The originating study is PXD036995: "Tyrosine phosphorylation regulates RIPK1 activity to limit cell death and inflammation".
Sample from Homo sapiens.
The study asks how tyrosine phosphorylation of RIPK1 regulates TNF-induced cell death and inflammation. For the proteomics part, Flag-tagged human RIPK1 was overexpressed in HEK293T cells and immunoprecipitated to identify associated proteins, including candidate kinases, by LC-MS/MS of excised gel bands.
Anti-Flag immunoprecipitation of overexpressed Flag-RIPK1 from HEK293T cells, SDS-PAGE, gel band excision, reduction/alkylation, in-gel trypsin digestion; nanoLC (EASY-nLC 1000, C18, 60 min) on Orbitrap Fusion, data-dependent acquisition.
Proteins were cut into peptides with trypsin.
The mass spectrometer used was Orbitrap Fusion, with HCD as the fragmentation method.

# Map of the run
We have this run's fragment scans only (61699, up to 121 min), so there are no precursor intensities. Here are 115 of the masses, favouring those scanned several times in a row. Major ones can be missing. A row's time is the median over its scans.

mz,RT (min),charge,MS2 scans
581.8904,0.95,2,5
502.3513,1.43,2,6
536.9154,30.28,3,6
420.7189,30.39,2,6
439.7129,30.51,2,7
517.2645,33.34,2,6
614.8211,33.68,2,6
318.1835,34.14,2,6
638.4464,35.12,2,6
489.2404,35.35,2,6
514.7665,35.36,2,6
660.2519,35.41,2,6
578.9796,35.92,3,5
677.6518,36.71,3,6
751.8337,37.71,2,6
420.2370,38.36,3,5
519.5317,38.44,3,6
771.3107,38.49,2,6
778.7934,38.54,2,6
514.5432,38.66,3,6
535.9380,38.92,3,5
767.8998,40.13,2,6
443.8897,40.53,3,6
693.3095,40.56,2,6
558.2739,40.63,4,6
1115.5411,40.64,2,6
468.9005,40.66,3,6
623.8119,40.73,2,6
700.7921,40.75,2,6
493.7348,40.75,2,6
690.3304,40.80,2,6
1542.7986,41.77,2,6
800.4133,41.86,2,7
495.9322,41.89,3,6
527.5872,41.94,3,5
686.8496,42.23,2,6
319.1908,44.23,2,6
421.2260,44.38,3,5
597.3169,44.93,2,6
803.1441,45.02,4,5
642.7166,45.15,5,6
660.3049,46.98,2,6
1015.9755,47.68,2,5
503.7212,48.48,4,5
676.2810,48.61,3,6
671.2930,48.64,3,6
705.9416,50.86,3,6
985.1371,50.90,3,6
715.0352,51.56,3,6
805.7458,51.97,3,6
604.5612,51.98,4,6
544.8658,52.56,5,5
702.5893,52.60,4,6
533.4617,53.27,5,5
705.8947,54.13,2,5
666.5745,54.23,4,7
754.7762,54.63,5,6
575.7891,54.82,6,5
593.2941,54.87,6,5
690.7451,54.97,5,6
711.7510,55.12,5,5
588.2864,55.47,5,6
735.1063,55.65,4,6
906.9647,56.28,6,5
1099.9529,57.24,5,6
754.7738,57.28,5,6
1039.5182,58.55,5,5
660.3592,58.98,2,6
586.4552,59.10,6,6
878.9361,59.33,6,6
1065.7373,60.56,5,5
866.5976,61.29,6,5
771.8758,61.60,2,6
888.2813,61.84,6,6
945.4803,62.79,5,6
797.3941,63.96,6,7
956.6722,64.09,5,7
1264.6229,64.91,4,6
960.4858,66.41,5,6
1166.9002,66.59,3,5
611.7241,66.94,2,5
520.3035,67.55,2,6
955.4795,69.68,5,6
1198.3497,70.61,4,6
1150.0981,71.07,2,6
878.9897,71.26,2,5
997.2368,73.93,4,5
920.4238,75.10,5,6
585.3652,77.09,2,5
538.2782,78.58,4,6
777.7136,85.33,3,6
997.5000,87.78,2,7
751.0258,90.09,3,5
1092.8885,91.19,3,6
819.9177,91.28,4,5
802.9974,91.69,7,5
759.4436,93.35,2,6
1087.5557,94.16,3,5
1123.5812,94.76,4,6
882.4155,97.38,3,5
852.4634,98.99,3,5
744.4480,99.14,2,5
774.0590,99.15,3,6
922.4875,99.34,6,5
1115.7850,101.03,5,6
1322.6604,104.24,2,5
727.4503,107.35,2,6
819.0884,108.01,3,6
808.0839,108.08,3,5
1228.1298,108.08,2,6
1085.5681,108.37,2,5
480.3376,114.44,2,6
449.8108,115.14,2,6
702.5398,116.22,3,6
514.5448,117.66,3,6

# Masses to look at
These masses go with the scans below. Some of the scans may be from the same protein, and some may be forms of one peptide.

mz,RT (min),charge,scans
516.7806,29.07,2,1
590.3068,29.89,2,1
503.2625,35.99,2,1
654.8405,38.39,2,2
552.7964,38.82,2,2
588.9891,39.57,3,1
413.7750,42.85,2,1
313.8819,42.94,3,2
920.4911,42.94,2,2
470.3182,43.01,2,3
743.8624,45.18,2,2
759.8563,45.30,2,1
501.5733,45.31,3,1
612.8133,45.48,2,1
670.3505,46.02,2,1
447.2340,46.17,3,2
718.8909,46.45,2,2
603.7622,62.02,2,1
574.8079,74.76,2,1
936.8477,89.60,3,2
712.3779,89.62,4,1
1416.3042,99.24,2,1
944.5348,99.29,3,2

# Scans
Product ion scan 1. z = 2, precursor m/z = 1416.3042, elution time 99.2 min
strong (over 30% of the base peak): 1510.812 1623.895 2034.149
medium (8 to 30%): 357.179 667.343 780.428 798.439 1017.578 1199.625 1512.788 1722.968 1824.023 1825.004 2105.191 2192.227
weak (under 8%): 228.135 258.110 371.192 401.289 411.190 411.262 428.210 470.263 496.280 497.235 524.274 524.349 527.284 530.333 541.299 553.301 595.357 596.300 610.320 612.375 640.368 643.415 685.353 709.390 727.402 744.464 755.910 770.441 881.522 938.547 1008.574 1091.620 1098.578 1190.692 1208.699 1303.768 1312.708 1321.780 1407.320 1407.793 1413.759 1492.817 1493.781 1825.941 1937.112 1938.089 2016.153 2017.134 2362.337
Sequences that fit:
1. VQELGLSAPLTVLPTITC(+57.02)GHTIEILR [secure, 99%]
From: Cystathionine beta-synthase (CBS, P35520)
Fragment assignments:
1510.812	y13
2034.149	y18
1623.895	y14
2192.227	y20
1824.023	y16
1722.968	y15
1199.625	y10
2105.191	y19
798.439	b8
780.428	b8-18
357.179	b3
1017.578	y18^2
640.368	b6
1407.793	precursor-17^2
1098.578	y9
527.284	b5
2017.134	y18-17
228.135	b2
744.464	y6
938.547	y8
2362.337	y22
1190.692	b12-18
709.390	b7-18
1312.708	y11
411.262	internal PLTV
1937.112	y17
727.402	b7
524.349	internal PLTVL
530.333	y4
258.110	internal QE
612.375	a6
371.192	internal QEL
1413.759	y12
470.263	b4
2016.153	y18-18
1493.781	y13-17
1303.768	b13-18
401.289	y3
881.522	y7
1008.574	b10
1091.620	b11-18
643.415	y5
1208.699	b12
1321.780	b13
770.441	a8
755.910	y13^2

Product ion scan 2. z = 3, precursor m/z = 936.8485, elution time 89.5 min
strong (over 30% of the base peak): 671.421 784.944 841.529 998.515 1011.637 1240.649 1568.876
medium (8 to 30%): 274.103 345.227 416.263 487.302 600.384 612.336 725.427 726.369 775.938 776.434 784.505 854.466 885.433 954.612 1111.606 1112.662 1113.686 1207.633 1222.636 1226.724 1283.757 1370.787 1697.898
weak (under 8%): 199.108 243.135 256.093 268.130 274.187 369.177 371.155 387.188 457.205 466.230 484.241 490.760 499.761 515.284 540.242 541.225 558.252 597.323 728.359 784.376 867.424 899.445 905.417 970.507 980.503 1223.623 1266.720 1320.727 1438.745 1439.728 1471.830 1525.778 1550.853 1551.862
Sequences that fit:
1. DGTLKPGDTIIEPTSGNTGIGLALAAAVR [secure, 99%]
From: Cystathionine beta-synthase (CBS, P35520)
Fragment assignments:
841.529	y9
1240.649	b12
1011.637	y11
1568.876	y17
998.515	b10
784.944	y17^2
671.421	y7
600.384	y6
1111.606	b11
1283.757	y14
487.302	y5
885.433	b9
776.434	y17-17^2
954.612	y10
416.263	y4
1370.787	y15
784.505	y8
274.103	b3
1226.724	y13
612.336	b6
1222.636	b12-18
345.227	y3
775.938	y17-18^2
980.503	b10-18
484.241	internal PGDTI
1551.862	y17-17
369.177	b4-18
867.424	b9-18
597.323	internal PGDTII
1550.853	y17-18
387.188	b4
1471.830	y16
1223.623	b12-17
199.108	internal PT
274.187	y2
558.252	internal PTSGNT
515.284	b5
256.093	b3-18
490.760	b10-18^2
457.205	internal PTSGN
1525.778	b15
784.376	b8
243.135	internal IE
371.155	internal PGDT
1266.720	y14-17
1438.745	b14
499.761	b10^2
899.445	b18^2

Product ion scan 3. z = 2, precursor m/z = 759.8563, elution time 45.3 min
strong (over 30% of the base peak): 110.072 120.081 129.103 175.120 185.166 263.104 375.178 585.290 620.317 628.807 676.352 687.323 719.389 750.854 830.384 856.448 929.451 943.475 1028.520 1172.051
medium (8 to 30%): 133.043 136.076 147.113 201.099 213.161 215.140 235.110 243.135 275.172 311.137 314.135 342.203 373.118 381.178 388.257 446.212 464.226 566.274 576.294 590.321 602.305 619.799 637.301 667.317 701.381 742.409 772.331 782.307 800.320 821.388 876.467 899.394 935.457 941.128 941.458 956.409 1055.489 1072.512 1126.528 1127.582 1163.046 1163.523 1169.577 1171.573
Sequences that fit:
1. FDSPESHVGVAW(+31.99)R [probable, 90%]
From: Cystathionine beta-synthase (CBS, P35520)
Fragment assignments:
620.317	y5
110.072	H immonium
175.120	y1
628.807	y11^2
585.290	y10^2
719.389	y6
120.081	F immonium
375.178	y2-18
263.104	b2
943.475	y8
856.448	y7
750.854	precursor-18^2
800.320	b7
1169.577	y10
899.394	b8
619.799	y11-18^2
235.110	a2
576.294	y10-18^2
1055.489	b10
464.226	y3
772.331	a7
1072.512	y9
1126.528	b11
782.307	b7-18
956.409	b9
314.135	internal SPE

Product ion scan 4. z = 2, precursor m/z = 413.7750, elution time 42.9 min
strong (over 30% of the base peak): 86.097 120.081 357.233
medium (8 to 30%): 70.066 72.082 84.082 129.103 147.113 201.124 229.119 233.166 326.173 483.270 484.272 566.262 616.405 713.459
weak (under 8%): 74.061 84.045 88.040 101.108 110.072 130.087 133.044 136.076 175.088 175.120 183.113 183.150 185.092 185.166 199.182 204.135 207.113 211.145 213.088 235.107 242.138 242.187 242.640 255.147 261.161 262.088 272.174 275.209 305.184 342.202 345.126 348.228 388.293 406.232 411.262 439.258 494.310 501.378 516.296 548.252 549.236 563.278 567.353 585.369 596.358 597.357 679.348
Sequences that fit:
1. LPDILKK [secure, 99%]
From: Cystathionine beta-synthase (CBS, P35520)
Fragment assignments:
86.097	L/I immonium
357.233	y6^2
70.066	P immonium
713.459	y6
129.103	y1-18
201.124	internal DI-28
147.113	y1
229.119	internal DI
616.405	y5
326.173	b3
84.082	K-17 immonium
348.228	y6-18^2
213.088	internal PD
439.258	b4
183.150	a2
130.087	y1-17
501.378	y4
275.209	y2
242.187	internal LK
211.145	b2
388.293	y3
411.262	a4
567.353	internal PDILK
88.040	D immonium
342.202	internal DIL
185.092	internal PD-28
101.108	K immonium

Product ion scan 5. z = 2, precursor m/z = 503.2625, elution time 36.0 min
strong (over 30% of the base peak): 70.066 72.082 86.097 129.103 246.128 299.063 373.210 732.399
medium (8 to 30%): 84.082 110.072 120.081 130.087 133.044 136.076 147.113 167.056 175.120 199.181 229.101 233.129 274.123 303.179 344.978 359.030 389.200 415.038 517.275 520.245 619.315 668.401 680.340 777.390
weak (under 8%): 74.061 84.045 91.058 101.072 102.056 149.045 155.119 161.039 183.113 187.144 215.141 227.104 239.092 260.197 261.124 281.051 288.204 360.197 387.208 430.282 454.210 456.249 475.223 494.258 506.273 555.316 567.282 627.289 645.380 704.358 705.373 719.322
Sequences that fit:
1. C(+57.02)IIVM(+15.99)PEK [secure, 99%]
From: Cystathionine beta-synthase (CBS, P35520)
Fragment assignments:
246.128	a2
86.097	L/I immonium
72.082	V immonium
373.210	y3
732.399	y6
70.066	P immonium
129.103	y1-18
668.401	y6-64
274.123	b2
84.082	K-17 immonium
147.113	y1
619.315	y5
133.044	a1
520.245	y4
130.087	y1-17
456.249	y4-64
360.197	internal IVM(+15.99)
494.258	precursor-18^2
102.056	E immonium
84.045	E-18 immonium
227.104	internal PE
555.316	y5-64
387.208	b3

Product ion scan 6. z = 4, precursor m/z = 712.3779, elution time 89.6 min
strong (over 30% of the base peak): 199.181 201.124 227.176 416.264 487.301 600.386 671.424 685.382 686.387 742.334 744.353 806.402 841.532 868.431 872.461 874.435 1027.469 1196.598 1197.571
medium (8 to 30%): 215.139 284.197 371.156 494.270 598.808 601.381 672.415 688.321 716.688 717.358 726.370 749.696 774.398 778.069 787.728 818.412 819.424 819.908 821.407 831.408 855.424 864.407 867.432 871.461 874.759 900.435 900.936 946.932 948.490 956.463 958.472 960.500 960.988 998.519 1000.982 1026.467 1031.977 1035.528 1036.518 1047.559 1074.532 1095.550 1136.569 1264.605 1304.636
Sequences that fit:
1. DGTLKPGDTIIEPTSGNTGIGLALAAAVR + a potassium ion in place of a proton (+37.956 Da) (site open) [uncertain, 40%]
From: Cystathionine beta-synthase (CBS, P35520), if the peptide is right
Fragment assignments:
487.301	y5
671.424	y7
600.386	y6
841.532	y9
416.264	y4
868.431	y18^2
688.321	b13^2
1031.977	b21^2
946.932	b19^2
998.519	b10
867.432	b9-18
284.197	internal IGL
371.156	internal PGDT

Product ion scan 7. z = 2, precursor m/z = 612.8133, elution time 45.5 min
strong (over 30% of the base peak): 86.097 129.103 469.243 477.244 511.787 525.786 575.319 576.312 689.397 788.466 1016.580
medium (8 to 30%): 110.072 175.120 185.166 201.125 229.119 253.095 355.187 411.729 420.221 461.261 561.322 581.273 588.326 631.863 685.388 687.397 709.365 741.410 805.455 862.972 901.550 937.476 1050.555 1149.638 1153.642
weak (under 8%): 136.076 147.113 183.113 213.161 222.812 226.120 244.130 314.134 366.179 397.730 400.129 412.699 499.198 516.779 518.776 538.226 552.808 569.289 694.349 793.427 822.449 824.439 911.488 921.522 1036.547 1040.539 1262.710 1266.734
Sequences that fit:
1. SPESHVGVAWR [probable, 90%]
From: Cystathionine beta-synthase (CBS, P35520)
Fragment assignments:
110.072	H immonium
588.326	y5
175.120	y1
687.397	y6
824.439	y7
1040.539	y9
911.488	y8
569.289	y10^2
314.134	b3
538.226	b5

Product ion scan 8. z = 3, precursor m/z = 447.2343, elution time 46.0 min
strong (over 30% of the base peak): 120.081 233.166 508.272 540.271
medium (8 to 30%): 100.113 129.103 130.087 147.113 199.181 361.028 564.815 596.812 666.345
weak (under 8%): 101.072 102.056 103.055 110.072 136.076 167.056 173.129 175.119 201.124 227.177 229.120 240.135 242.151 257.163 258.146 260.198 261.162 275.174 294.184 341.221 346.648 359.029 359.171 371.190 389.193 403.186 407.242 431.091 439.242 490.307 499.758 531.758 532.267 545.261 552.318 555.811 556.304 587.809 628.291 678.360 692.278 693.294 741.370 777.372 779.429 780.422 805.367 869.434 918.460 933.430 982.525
Sequences that fit:
1. FLSDRWM(+15.99)LQK [secure, 99%]
From: Cystathionine beta-synthase (CBS, P35520)
Fragment assignments:
120.081	F immonium
540.271	y8^2
233.166	a2
508.272	y8-64^2
129.103	y1-18
147.113	y1
564.815	y9-64^2
596.812	y9^2
130.087	y1-17
101.072	Q immonium
258.146	y2-17
201.124	internal LS
261.162	b2
439.242	y6^2
531.758	y8-17^2
257.163	y2-18
587.809	y9-18^2
407.242	y6-64^2
242.151	internal LQ
173.129	internal LS-28
359.171	internal SDR
275.174	y2

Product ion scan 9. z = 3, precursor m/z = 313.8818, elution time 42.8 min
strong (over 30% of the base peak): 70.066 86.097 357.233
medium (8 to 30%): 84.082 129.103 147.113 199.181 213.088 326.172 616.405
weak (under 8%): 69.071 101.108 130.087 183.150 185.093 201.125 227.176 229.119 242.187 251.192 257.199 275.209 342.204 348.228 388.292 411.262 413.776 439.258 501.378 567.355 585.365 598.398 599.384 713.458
Compared with scan 4, the neutral mass is about 113.09 Da heavier. The peaks in common include that scan's y1, y2, y3, y4, y5, y6 and y6^2. Moved by the same mass: that scan's b3 to 439.258 (b4 here).
Sequences that fit:
1. ILPDILKK [secure, 99%]
From: Cystathionine beta-synthase (CBS, P35520)
Fragment assignments:
86.097	L/I immonium
70.066	P immonium
357.233	y6^2
199.181	a2
129.103	y1-18
616.405	y5
213.088	internal PD
326.172	internal LPD
147.113	y1
84.082	K-17 immonium
501.378	y4
130.087	y1-17
713.458	y6
275.209	y2
242.187	internal LK
348.228	y6-18^2
185.093	internal PD-28
227.176	b2
388.292	y3
439.258	b4
229.119	internal DI
411.262	a4
257.199	y2-18
598.398	y5-18
413.776	y7^2
567.355	internal PDILK
342.204	internal DIL
201.125	internal DI-28
599.384	y5-17
251.192	y4^2
101.108	K immonium

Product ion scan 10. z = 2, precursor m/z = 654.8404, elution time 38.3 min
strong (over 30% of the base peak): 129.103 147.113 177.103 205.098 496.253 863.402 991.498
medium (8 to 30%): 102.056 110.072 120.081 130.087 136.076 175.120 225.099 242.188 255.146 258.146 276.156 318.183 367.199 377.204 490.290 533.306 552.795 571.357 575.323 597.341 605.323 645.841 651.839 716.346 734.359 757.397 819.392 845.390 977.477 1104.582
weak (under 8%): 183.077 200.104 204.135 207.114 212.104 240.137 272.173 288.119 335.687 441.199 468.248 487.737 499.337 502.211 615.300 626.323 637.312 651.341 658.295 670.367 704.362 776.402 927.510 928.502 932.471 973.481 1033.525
Sequences that fit:
1. GFLKEEDLTEK [secure, 99%]
From: Cystathionine beta-synthase (CBS, P35520)
Fragment assignments:
129.103	y1-18
863.402	y7
991.498	y8
177.103	a2
205.098	b2
496.253	y8^2
147.113	y1
734.359	y6
552.795	y9^2
490.290	y4
845.390	y7-18
377.204	y3
258.146	y2-18
1104.582	y9
242.188	internal LK
130.087	y1-17
819.392	b7
276.156	y2
120.081	F immonium
605.323	y5
575.323	b5
318.183	b3
102.056	E immonium
645.841	precursor-18^2
716.346	y6-18
487.737	y8-17^2
973.481	y8-18
932.471	b8
1033.525	b9
704.362	b6
Further peaks fit a co-eluting peptide: AQSHSFPNYGLSHGLTSR, 3+, precursor 653.66. Ions: y1 175.120, b2 200.104, y5 533.306, b6 658.295, y6 670.367, y7 757.397, y9 927.510

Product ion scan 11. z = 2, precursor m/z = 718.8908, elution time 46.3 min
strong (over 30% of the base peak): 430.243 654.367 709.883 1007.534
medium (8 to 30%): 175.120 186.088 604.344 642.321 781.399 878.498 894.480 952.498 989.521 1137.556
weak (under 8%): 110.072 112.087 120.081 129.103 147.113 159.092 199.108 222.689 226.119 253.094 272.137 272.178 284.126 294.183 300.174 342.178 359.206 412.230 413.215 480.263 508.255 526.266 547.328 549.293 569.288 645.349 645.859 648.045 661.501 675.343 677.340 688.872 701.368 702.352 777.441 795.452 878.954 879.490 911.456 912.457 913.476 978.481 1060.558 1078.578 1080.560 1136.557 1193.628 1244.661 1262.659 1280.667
Sequences that fit:
1. EPLWIRPDAPSR [secure, 99%]
From: Cystathionine beta-synthase (CBS, P35520)
Fragment assignments:
654.367	y11^2
430.243	y4
709.883	precursor-18^2
1007.534	b8
175.120	y1
989.521	b8-18
642.321	y6
894.480	y8-17
781.399	y7-17
1080.560	y9-17
159.092	W immonium
508.255	b4-18
1262.659	b11
359.206	y3
1060.558	b9-18
342.178	y3-17
645.859	y11-17^2
549.293	y9^2
795.452	b6
112.087	R-17 immonium
413.215	y4-17
1244.661	b11-18
1078.578	b9
300.174	internal LW
284.126	internal PDA
526.266	b4
412.230	y4-18
199.108	a2
777.441	b6-18
272.178	internal LW-28

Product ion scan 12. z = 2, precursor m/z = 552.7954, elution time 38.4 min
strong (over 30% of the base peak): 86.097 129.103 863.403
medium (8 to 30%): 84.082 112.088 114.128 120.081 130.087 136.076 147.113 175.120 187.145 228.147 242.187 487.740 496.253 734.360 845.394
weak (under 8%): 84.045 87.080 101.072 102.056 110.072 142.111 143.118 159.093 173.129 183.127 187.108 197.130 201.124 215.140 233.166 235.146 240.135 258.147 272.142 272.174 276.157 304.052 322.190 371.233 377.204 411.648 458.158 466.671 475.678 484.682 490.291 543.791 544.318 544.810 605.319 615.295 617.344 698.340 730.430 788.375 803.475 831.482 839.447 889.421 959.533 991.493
Relative to scan 10, the neutral mass is about 204.09 Da lighter. The peaks in common include scan 10's y2, y3, y4, y5, y6, y7, y8 and y8^2. Shifted by that mass: that scan's b5 to 371.233 (b3 here), b7 to 615.295 (b5 here).
Sequences that fit:
1. LKEEDLTEK [secure, 99%]
From: Cystathionine beta-synthase (CBS, P35520)
Fragment assignments:
129.103	y1-18
863.403	y7
86.097	L/I immonium
496.253	y8^2
84.082	K-17 immonium
147.113	y1
242.187	b2
845.394	y7-18
734.360	y6
487.740	y8-17^2
130.087	y1-17
258.147	y2-18
377.204	y3
490.291	y4
991.493	y8
276.157	y2
605.319	y5
543.791	precursor-18^2
84.045	E-18 immonium
102.056	E immonium
371.233	b3
615.295	b5

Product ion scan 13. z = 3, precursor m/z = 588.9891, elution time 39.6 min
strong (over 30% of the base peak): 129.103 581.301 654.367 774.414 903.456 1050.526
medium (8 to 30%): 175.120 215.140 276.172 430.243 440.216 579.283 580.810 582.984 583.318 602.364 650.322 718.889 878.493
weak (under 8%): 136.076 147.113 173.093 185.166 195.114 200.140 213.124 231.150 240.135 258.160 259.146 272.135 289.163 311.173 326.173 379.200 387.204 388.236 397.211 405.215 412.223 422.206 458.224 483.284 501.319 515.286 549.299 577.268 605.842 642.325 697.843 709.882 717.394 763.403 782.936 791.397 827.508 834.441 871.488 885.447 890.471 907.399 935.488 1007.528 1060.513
Against scan 11, the neutral mass is about 328.18 Da heavier. Shared peaks include that scan's y1, y4, y6, y9^2 and y11^2.
Sequences that fit:
1. EAKEPLWIRPDAPSR [secure, 99%]
From: Cystathionine beta-synthase (CBS, P35520)
Fragment assignments:
654.367	y11^2
718.889	y12^2
583.318	precursor-18^3 isotope
430.243	y4
582.984	precursor-18^3
440.216	b4-18
175.120	y1
782.936	y13^2
549.299	y9^2
642.325	y6
173.093	a2
458.224	b4
709.882	y12-18^2
311.173	b3-18
605.842	y10^2
326.173	b6-17^2

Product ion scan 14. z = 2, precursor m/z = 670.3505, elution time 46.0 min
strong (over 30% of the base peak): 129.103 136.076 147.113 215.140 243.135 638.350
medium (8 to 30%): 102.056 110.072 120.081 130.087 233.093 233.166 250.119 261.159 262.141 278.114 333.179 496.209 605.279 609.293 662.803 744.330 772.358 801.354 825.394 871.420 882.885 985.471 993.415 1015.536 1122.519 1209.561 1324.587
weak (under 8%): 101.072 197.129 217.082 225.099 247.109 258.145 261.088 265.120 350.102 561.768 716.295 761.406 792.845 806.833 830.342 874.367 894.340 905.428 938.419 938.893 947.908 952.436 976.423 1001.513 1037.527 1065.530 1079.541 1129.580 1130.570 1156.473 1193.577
Sequences that fit:
1. FLSDRWM(+15.99)LQK [probable, 90%]
From: Cystathionine beta-synthase (CBS, P35520)
Fragment assignments:
638.350	precursor-64^2
147.113	y1
129.103	y1-18
120.081	F immonium
233.166	a2
130.087	y1-17
1015.536	y8-64
261.159	b2
258.145	y2-17
1079.541	y8
1129.580	b9-64
1065.530	b8
952.436	b7
1037.527	a8
101.072	Q immonium
1193.577	b9

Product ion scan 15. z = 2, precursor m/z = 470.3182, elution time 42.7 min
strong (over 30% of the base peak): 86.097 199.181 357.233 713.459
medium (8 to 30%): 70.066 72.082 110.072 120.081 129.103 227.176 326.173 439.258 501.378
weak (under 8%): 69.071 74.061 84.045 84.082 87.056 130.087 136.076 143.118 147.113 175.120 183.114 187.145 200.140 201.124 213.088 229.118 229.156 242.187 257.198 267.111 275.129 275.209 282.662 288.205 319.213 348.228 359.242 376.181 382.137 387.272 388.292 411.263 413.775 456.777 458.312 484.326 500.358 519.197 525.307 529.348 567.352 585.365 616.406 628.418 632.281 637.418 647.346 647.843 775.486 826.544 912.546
The same neutral mass as scan 9, in a different charge state and at about the same time. Recurring here: scan 9's y1, y2, y3, y4, y5, y6, y6^2 and y7^2.
Sequences that fit:
1. ILPDILKK [secure, 99%]
From: Cystathionine beta-synthase (CBS, P35520)
Fragment assignments:
86.097	L/I immonium
199.181	a2
713.459	y6
357.233	y6^2
227.176	b2
326.173	internal LPD
70.066	P immonium
129.103	y1-18
439.258	b4
501.378	y4
147.113	y1
213.088	internal PD
275.209	y2
616.406	y5
84.082	K-17 immonium
567.352	internal PDILK
348.228	y6-18^2
411.263	a4
388.292	y3
242.187	internal LK
413.775	y7^2
130.087	y1-17
826.544	y7
257.198	y2-18
Further peaks fit a co-eluting peptide: IDEHHFVAVALR, 3+, precursor 469.59. Ions: y1 175.120, b2 229.118, y2 288.205, y3 359.242, y4 458.312, y5 529.348, y6 628.418, b5 632.281, y7 775.486, y8 912.546

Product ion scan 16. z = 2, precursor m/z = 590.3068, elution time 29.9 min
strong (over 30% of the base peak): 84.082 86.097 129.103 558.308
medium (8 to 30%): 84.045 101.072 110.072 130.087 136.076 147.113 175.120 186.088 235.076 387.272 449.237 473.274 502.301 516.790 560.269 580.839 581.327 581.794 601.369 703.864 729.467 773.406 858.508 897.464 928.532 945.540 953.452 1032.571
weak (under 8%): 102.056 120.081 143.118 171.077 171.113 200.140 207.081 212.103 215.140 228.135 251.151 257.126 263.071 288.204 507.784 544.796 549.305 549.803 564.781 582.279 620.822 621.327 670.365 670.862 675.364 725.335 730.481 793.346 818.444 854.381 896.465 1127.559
Sequences that fit:
1. M(+15.99)SSEKVDVLR [secure, 99%]
From: Cystathionine beta-synthase (CBS, P35520)
Fragment assignments:
558.308	precursor-64^2
86.097	L/I immonium
84.082	K-17 immonium
601.369	y5
175.120	y1
387.272	y3
729.467	y6
945.540	y8
502.301	y4
581.794	precursor-17^2
235.076	b2
858.508	y7
84.045	E-18 immonium
516.790	y9^2
473.274	y8^2
1032.571	y9
207.081	a2
507.784	y9-18^2
102.056	E immonium
171.077	b2-64
793.346	b7
288.204	y2

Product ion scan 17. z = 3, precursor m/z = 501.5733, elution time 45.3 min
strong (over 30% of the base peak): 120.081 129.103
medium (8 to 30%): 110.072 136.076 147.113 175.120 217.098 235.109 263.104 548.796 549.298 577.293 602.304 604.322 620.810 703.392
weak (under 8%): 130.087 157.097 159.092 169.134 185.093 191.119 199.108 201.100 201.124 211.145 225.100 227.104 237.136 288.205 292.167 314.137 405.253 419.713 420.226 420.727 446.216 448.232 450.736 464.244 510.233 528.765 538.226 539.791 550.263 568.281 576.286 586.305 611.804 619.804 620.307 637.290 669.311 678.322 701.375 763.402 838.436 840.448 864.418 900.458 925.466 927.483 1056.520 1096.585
Against scan 3, the neutral mass is about 16.00 Da lighter. Recurring here: scan 3's b2 and y1. Shifted by that mass: scan 3's y3 to 448.232, y5 to 604.322, y6 to 703.392, y7 to 840.448, y8 to 927.483.
Sequences that fit:
1. FDSPESHVGVAW(+15.99)R [favoured, 75%]
From: Cystathionine beta-synthase (CBS, P35520), if the peptide is right
Fragment assignments:
120.081	F immonium
129.103	internal VG-28
263.104	b2
604.322	y5
235.109	a2
110.072	H immonium
175.120	y1
577.293	y10^2
703.392	y6
620.810	y11^2
927.483	y8
840.448	y7
159.092	W immonium
678.322	y12^2
227.104	internal PE
157.097	internal VG
185.093	internal SP
448.232	y3
225.100	internal SH
669.311	y12-18^2
1056.520	y9
464.244	y8^2
568.281	y10-18^2
314.137	internal SPE
550.263	internal PESHV
199.108	internal PE-28
611.804	y11-18^2
237.136	internal HV
420.727	y7^2
528.765	y9^2

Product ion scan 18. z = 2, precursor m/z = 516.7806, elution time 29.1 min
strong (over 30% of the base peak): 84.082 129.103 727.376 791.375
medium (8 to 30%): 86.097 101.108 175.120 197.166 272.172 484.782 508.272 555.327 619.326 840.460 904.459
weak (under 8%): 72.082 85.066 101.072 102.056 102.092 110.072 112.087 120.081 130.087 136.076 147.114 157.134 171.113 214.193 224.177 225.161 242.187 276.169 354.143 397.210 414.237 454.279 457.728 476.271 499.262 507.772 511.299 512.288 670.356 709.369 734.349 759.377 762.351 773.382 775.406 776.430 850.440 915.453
Sequences that fit:
1. KIGDTPM(+15.99)VR [secure, 99%]
From: Cystathionine beta-synthase (CBS, P35520)
Fragment assignments:
84.082	K-17 immonium
791.375	y7
727.376	y7-64
484.782	precursor-64^2
619.326	y5
840.460	y8-64
904.459	y8
555.327	y5-64
86.097	L/I immonium
101.108	a1
175.120	y1
508.272	precursor-17^2
242.187	b2
72.082	V immonium
414.237	b4
454.279	y4-64
507.772	precursor-18^2
214.193	a2
224.177	b2-18
225.161	b2-17
734.349	y6
670.356	y6-64
397.210	b4-17
759.377	b7
112.087	R-17 immonium

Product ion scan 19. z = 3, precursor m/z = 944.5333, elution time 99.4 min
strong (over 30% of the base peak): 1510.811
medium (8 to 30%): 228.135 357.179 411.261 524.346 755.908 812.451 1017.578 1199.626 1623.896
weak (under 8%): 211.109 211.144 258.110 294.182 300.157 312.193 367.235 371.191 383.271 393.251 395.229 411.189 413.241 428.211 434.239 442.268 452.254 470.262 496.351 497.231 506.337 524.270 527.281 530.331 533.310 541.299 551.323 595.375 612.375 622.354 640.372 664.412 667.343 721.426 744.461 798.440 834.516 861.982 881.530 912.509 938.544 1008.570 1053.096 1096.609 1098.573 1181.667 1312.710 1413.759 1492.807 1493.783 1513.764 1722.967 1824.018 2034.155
Same neutral mass as scan 1, in a different charge state and at about the same time. Shared peaks include that scan's y12, y13, y13^2, y14, y15, y16, y18 and y18^2.
Sequences that fit:
1. VQELGLSAPLTVLPTITC(+57.02)GHTIEILR [secure, 99%]
From: Cystathionine beta-synthase (CBS, P35520)
Fragment assignments:
1510.811	y13
1623.896	y14
1017.578	y18^2
357.179	b3
228.135	b2
755.908	y13^2
1199.626	y10
411.261	internal PLTV
524.346	internal PLTVL
812.451	y14^2
312.193	internal PLT
1722.967	y15
294.182	internal PLT-18
258.110	internal QE
1098.573	y9
2034.155	y18
1053.096	y19^2
1824.018	y16
211.109	b2-17
1413.759	y12
1096.609	y20^2
912.509	y16^2
1181.667	y22^2
938.544	y8
1312.710	y11
640.372	b6
470.262	b4
1493.783	y13-17
371.191	internal QEL
527.281	b5
1492.807	y13-18
798.440	b8
211.144	internal PL
442.268	a4
530.331	y4
1008.570	b10
300.157	internal ELG
612.375	a6
744.461	y6
861.982	y15^2
622.354	b6-18
452.254	b4-18
881.530	y7
413.241	internal ELGL

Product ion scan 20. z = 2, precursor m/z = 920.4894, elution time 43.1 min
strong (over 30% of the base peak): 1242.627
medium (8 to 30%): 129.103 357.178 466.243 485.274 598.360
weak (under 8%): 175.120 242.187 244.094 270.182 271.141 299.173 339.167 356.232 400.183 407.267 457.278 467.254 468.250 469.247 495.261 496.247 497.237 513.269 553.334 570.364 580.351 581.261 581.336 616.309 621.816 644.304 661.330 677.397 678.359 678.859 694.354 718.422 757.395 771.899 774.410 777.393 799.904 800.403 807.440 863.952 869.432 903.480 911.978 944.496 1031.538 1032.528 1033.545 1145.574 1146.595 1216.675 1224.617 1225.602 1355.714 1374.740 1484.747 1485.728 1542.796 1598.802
Sequences that fit:
1. LKNEIPNSHILDQYR [secure, 99%]
From: Cystathionine beta-synthase (CBS, P35520)
Fragment assignments:
1242.627	y10
598.360	b5
485.274	b4
466.243	y3
357.178	internal NEI
1355.714	y11
570.364	a5
244.094	internal NE
911.978	precursor-17^2
694.354	y5
621.816	y10^2
242.187	b2
800.403	y13^2 isotope
1598.802	y13
1225.602	y10-17
468.250	b4-17
799.904	y13^2
944.496	y7
807.440	y6
1031.538	y8
356.232	b3
1484.747	y12
175.120	y1
1145.574	y9
581.336	b5-17
580.351	b5-18
1374.740	b12
863.952	y14^2
678.859	y11^2 isotope
678.359	y11^2
677.397	b6-18
339.167	internal NEI-18
1224.617	y10-18
1033.545	b9
457.278	a4

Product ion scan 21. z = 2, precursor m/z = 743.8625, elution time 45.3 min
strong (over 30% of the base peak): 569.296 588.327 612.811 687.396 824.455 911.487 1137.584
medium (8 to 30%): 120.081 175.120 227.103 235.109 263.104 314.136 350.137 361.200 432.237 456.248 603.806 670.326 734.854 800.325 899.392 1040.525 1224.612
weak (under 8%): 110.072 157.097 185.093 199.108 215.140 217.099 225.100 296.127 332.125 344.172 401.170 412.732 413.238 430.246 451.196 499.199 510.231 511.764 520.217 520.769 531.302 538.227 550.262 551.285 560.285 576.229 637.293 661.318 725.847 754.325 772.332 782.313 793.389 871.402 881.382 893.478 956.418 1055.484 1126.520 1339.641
Against scan 3, this peptide measures about 31.99 Da lighter. Shared peaks include that scan's b2, b7, b8, b9, b10, b11 and y1. Moved by the same mass: that scan's y3 to 432.237, y5 to 588.327, y6 to 687.396, y7 to 824.455, y8 to 911.487.
Sequences that fit:
1. FDSPESHVGVAWR [secure, 99%]
From: Cystathionine beta-synthase (CBS, P35520)
Fragment assignments:
612.811	y11^2
569.296	y10^2
588.327	y5
687.396	y6
911.487	y8
824.455	y7
1137.584	y10
263.104	b2
432.237	y3
1040.525	y9
175.120	y1
603.806	y11-18^2
456.248	y8^2
120.081	F immonium
734.854	precursor-18^2
314.136	internal SPE
670.326	y12^2
800.325	b7
1224.612	y11
350.137	b3
899.392	b8
361.200	y2
227.103	internal PE
235.109	a2
531.302	y4
560.285	y10-18^2
550.262	internal PESHV
772.332	a7
782.313	b7-18
1055.484	b10
296.127	internal SPE-18
185.093	internal SP
412.732	y7^2
511.764	y9-18^2
956.418	b9
893.478	y8-18
871.402	a8
520.769	y9^2
451.196	internal PESH
199.108	internal PE-28
1339.641	y12
881.382	b8-18
110.072	H immonium
157.097	internal VG
1126.520	b11
661.318	y12-18^2
344.172	y2-17
401.170	internal SPES
332.125	b3-18
576.229	b5
225.100	internal SH

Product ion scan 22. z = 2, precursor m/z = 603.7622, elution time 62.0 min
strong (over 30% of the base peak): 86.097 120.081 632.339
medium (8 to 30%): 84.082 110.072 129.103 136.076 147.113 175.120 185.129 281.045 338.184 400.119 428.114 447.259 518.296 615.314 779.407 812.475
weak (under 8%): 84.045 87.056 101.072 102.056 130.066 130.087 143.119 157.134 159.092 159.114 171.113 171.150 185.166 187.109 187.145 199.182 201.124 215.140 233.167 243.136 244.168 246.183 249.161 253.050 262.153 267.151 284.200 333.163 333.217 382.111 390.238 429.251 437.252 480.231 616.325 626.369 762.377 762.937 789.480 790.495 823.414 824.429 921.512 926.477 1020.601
Sequences that fit:
1. C(+47.98)EFFNAGGSVK [probable, 85%]
From: Cystathionine beta-synthase (CBS, P35520)
Fragment assignments:
120.081	F immonium
632.339	y7
779.407	y8
400.119	a3
447.259	y5
518.296	y6
147.113	y1
129.103	y1-18
428.114	b3
281.045	b2
84.082	K-17 immonium
615.314	y7-17
130.087	y1-17
159.114	internal SV-28
762.377	y8-17
253.050	a2
246.183	y2
187.109	internal SV
84.045	E-18 immonium
390.238	y4
333.217	y3
102.056	E immonium
87.056	N immonium
926.477	y9
429.251	y5-18

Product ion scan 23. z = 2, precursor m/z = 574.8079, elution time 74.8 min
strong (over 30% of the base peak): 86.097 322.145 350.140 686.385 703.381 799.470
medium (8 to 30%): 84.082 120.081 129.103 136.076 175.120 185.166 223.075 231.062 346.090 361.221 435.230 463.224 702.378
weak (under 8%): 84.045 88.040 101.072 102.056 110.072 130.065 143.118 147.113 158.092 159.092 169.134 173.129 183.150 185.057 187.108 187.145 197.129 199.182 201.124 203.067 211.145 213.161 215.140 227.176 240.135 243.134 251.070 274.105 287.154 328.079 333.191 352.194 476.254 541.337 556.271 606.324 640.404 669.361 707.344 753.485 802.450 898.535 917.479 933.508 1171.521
Sequences that fit:
1. C(+47.98)VVILPDSVR [probable, 85%]
From: Cystathionine beta-synthase (CBS, P35520)
Fragment assignments:
686.385	y6
350.140	b3
86.097	L/I immonium
799.470	y7
322.145	a3
361.221	y3
463.224	b4
175.120	y1
435.230	a4
185.166	internal VI-28
223.075	a2
213.161	internal VI
251.070	b2
199.182	internal IL-28
556.271	y5-17
287.154	y5^2
185.057	internal DS-18
203.067	internal DS
88.040	D immonium
187.108	internal SV
669.361	y6-17
183.150	internal LP-28
227.176	internal IL
898.535	y8
211.145	internal LP
158.092	y1-17

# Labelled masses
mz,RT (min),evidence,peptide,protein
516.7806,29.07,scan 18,KIGDTPM(+15.99)VR,CBS
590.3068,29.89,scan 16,M(+15.99)SSEKVDVLR,CBS
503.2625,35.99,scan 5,C(+57.02)IIVM(+15.99)PEK,CBS
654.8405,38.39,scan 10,GFLKEEDLTEK,CBS
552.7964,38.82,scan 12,LKEEDLTEK,CBS
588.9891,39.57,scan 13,EAKEPLWIRPDAPSR,CBS
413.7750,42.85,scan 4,LPDILKK,CBS
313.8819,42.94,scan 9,ILPDILKK,CBS
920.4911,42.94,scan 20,LKNEIPNSHILDQYR,CBS
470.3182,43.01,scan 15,ILPDILKK,CBS
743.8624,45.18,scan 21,FDSPESHVGVAWR,CBS
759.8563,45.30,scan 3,FDSPESHVGVAW(+31.99)R,CBS
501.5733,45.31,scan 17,FDSPESHVGVAW(+15.99)R (uncertain),"CBS, if the peptide is right"
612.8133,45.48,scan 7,SPESHVGVAWR,CBS
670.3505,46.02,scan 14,FLSDRWM(+15.99)LQK,CBS
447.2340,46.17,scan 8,FLSDRWM(+15.99)LQK,CBS
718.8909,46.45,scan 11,EPLWIRPDAPSR,CBS
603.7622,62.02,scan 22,C(+47.98)EFFNAGGSVK,CBS
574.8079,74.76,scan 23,C(+47.98)VVILPDSVR,CBS
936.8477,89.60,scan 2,DGTLKPGDTIIEPTSGNTGIGLALAAAVR,CBS
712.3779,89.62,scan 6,DGTLKPGDTIIEPTSGNTGIGLALAAAVR with a potassium ion in place of a proton (+37.956 Da) (unlocalised) (only a guess),"CBS, if the peptide is right"
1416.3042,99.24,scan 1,VQELGLSAPLTVLPTITC(+57.02)GHTIEILR,CBS
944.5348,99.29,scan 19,VQELGLSAPLTVLPTITC(+57.02)GHTIEILR,CBS

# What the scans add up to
- Scans 1, 2, 3, 4, 5, 7, 8, 9, 10, 11, 12, 13, 14, 15, 16, 18, 19, 20, 21, 22 and 23: 17 peptides of Cystathionine beta-synthase (CBS, P35520). These scans cover residues 37-51, 76-91, 109-119, 133-161, 165-182, 197-224, 370-379, 385-405 and 414-439 of its 551 residues. Scans 6 and 17 may belong here too.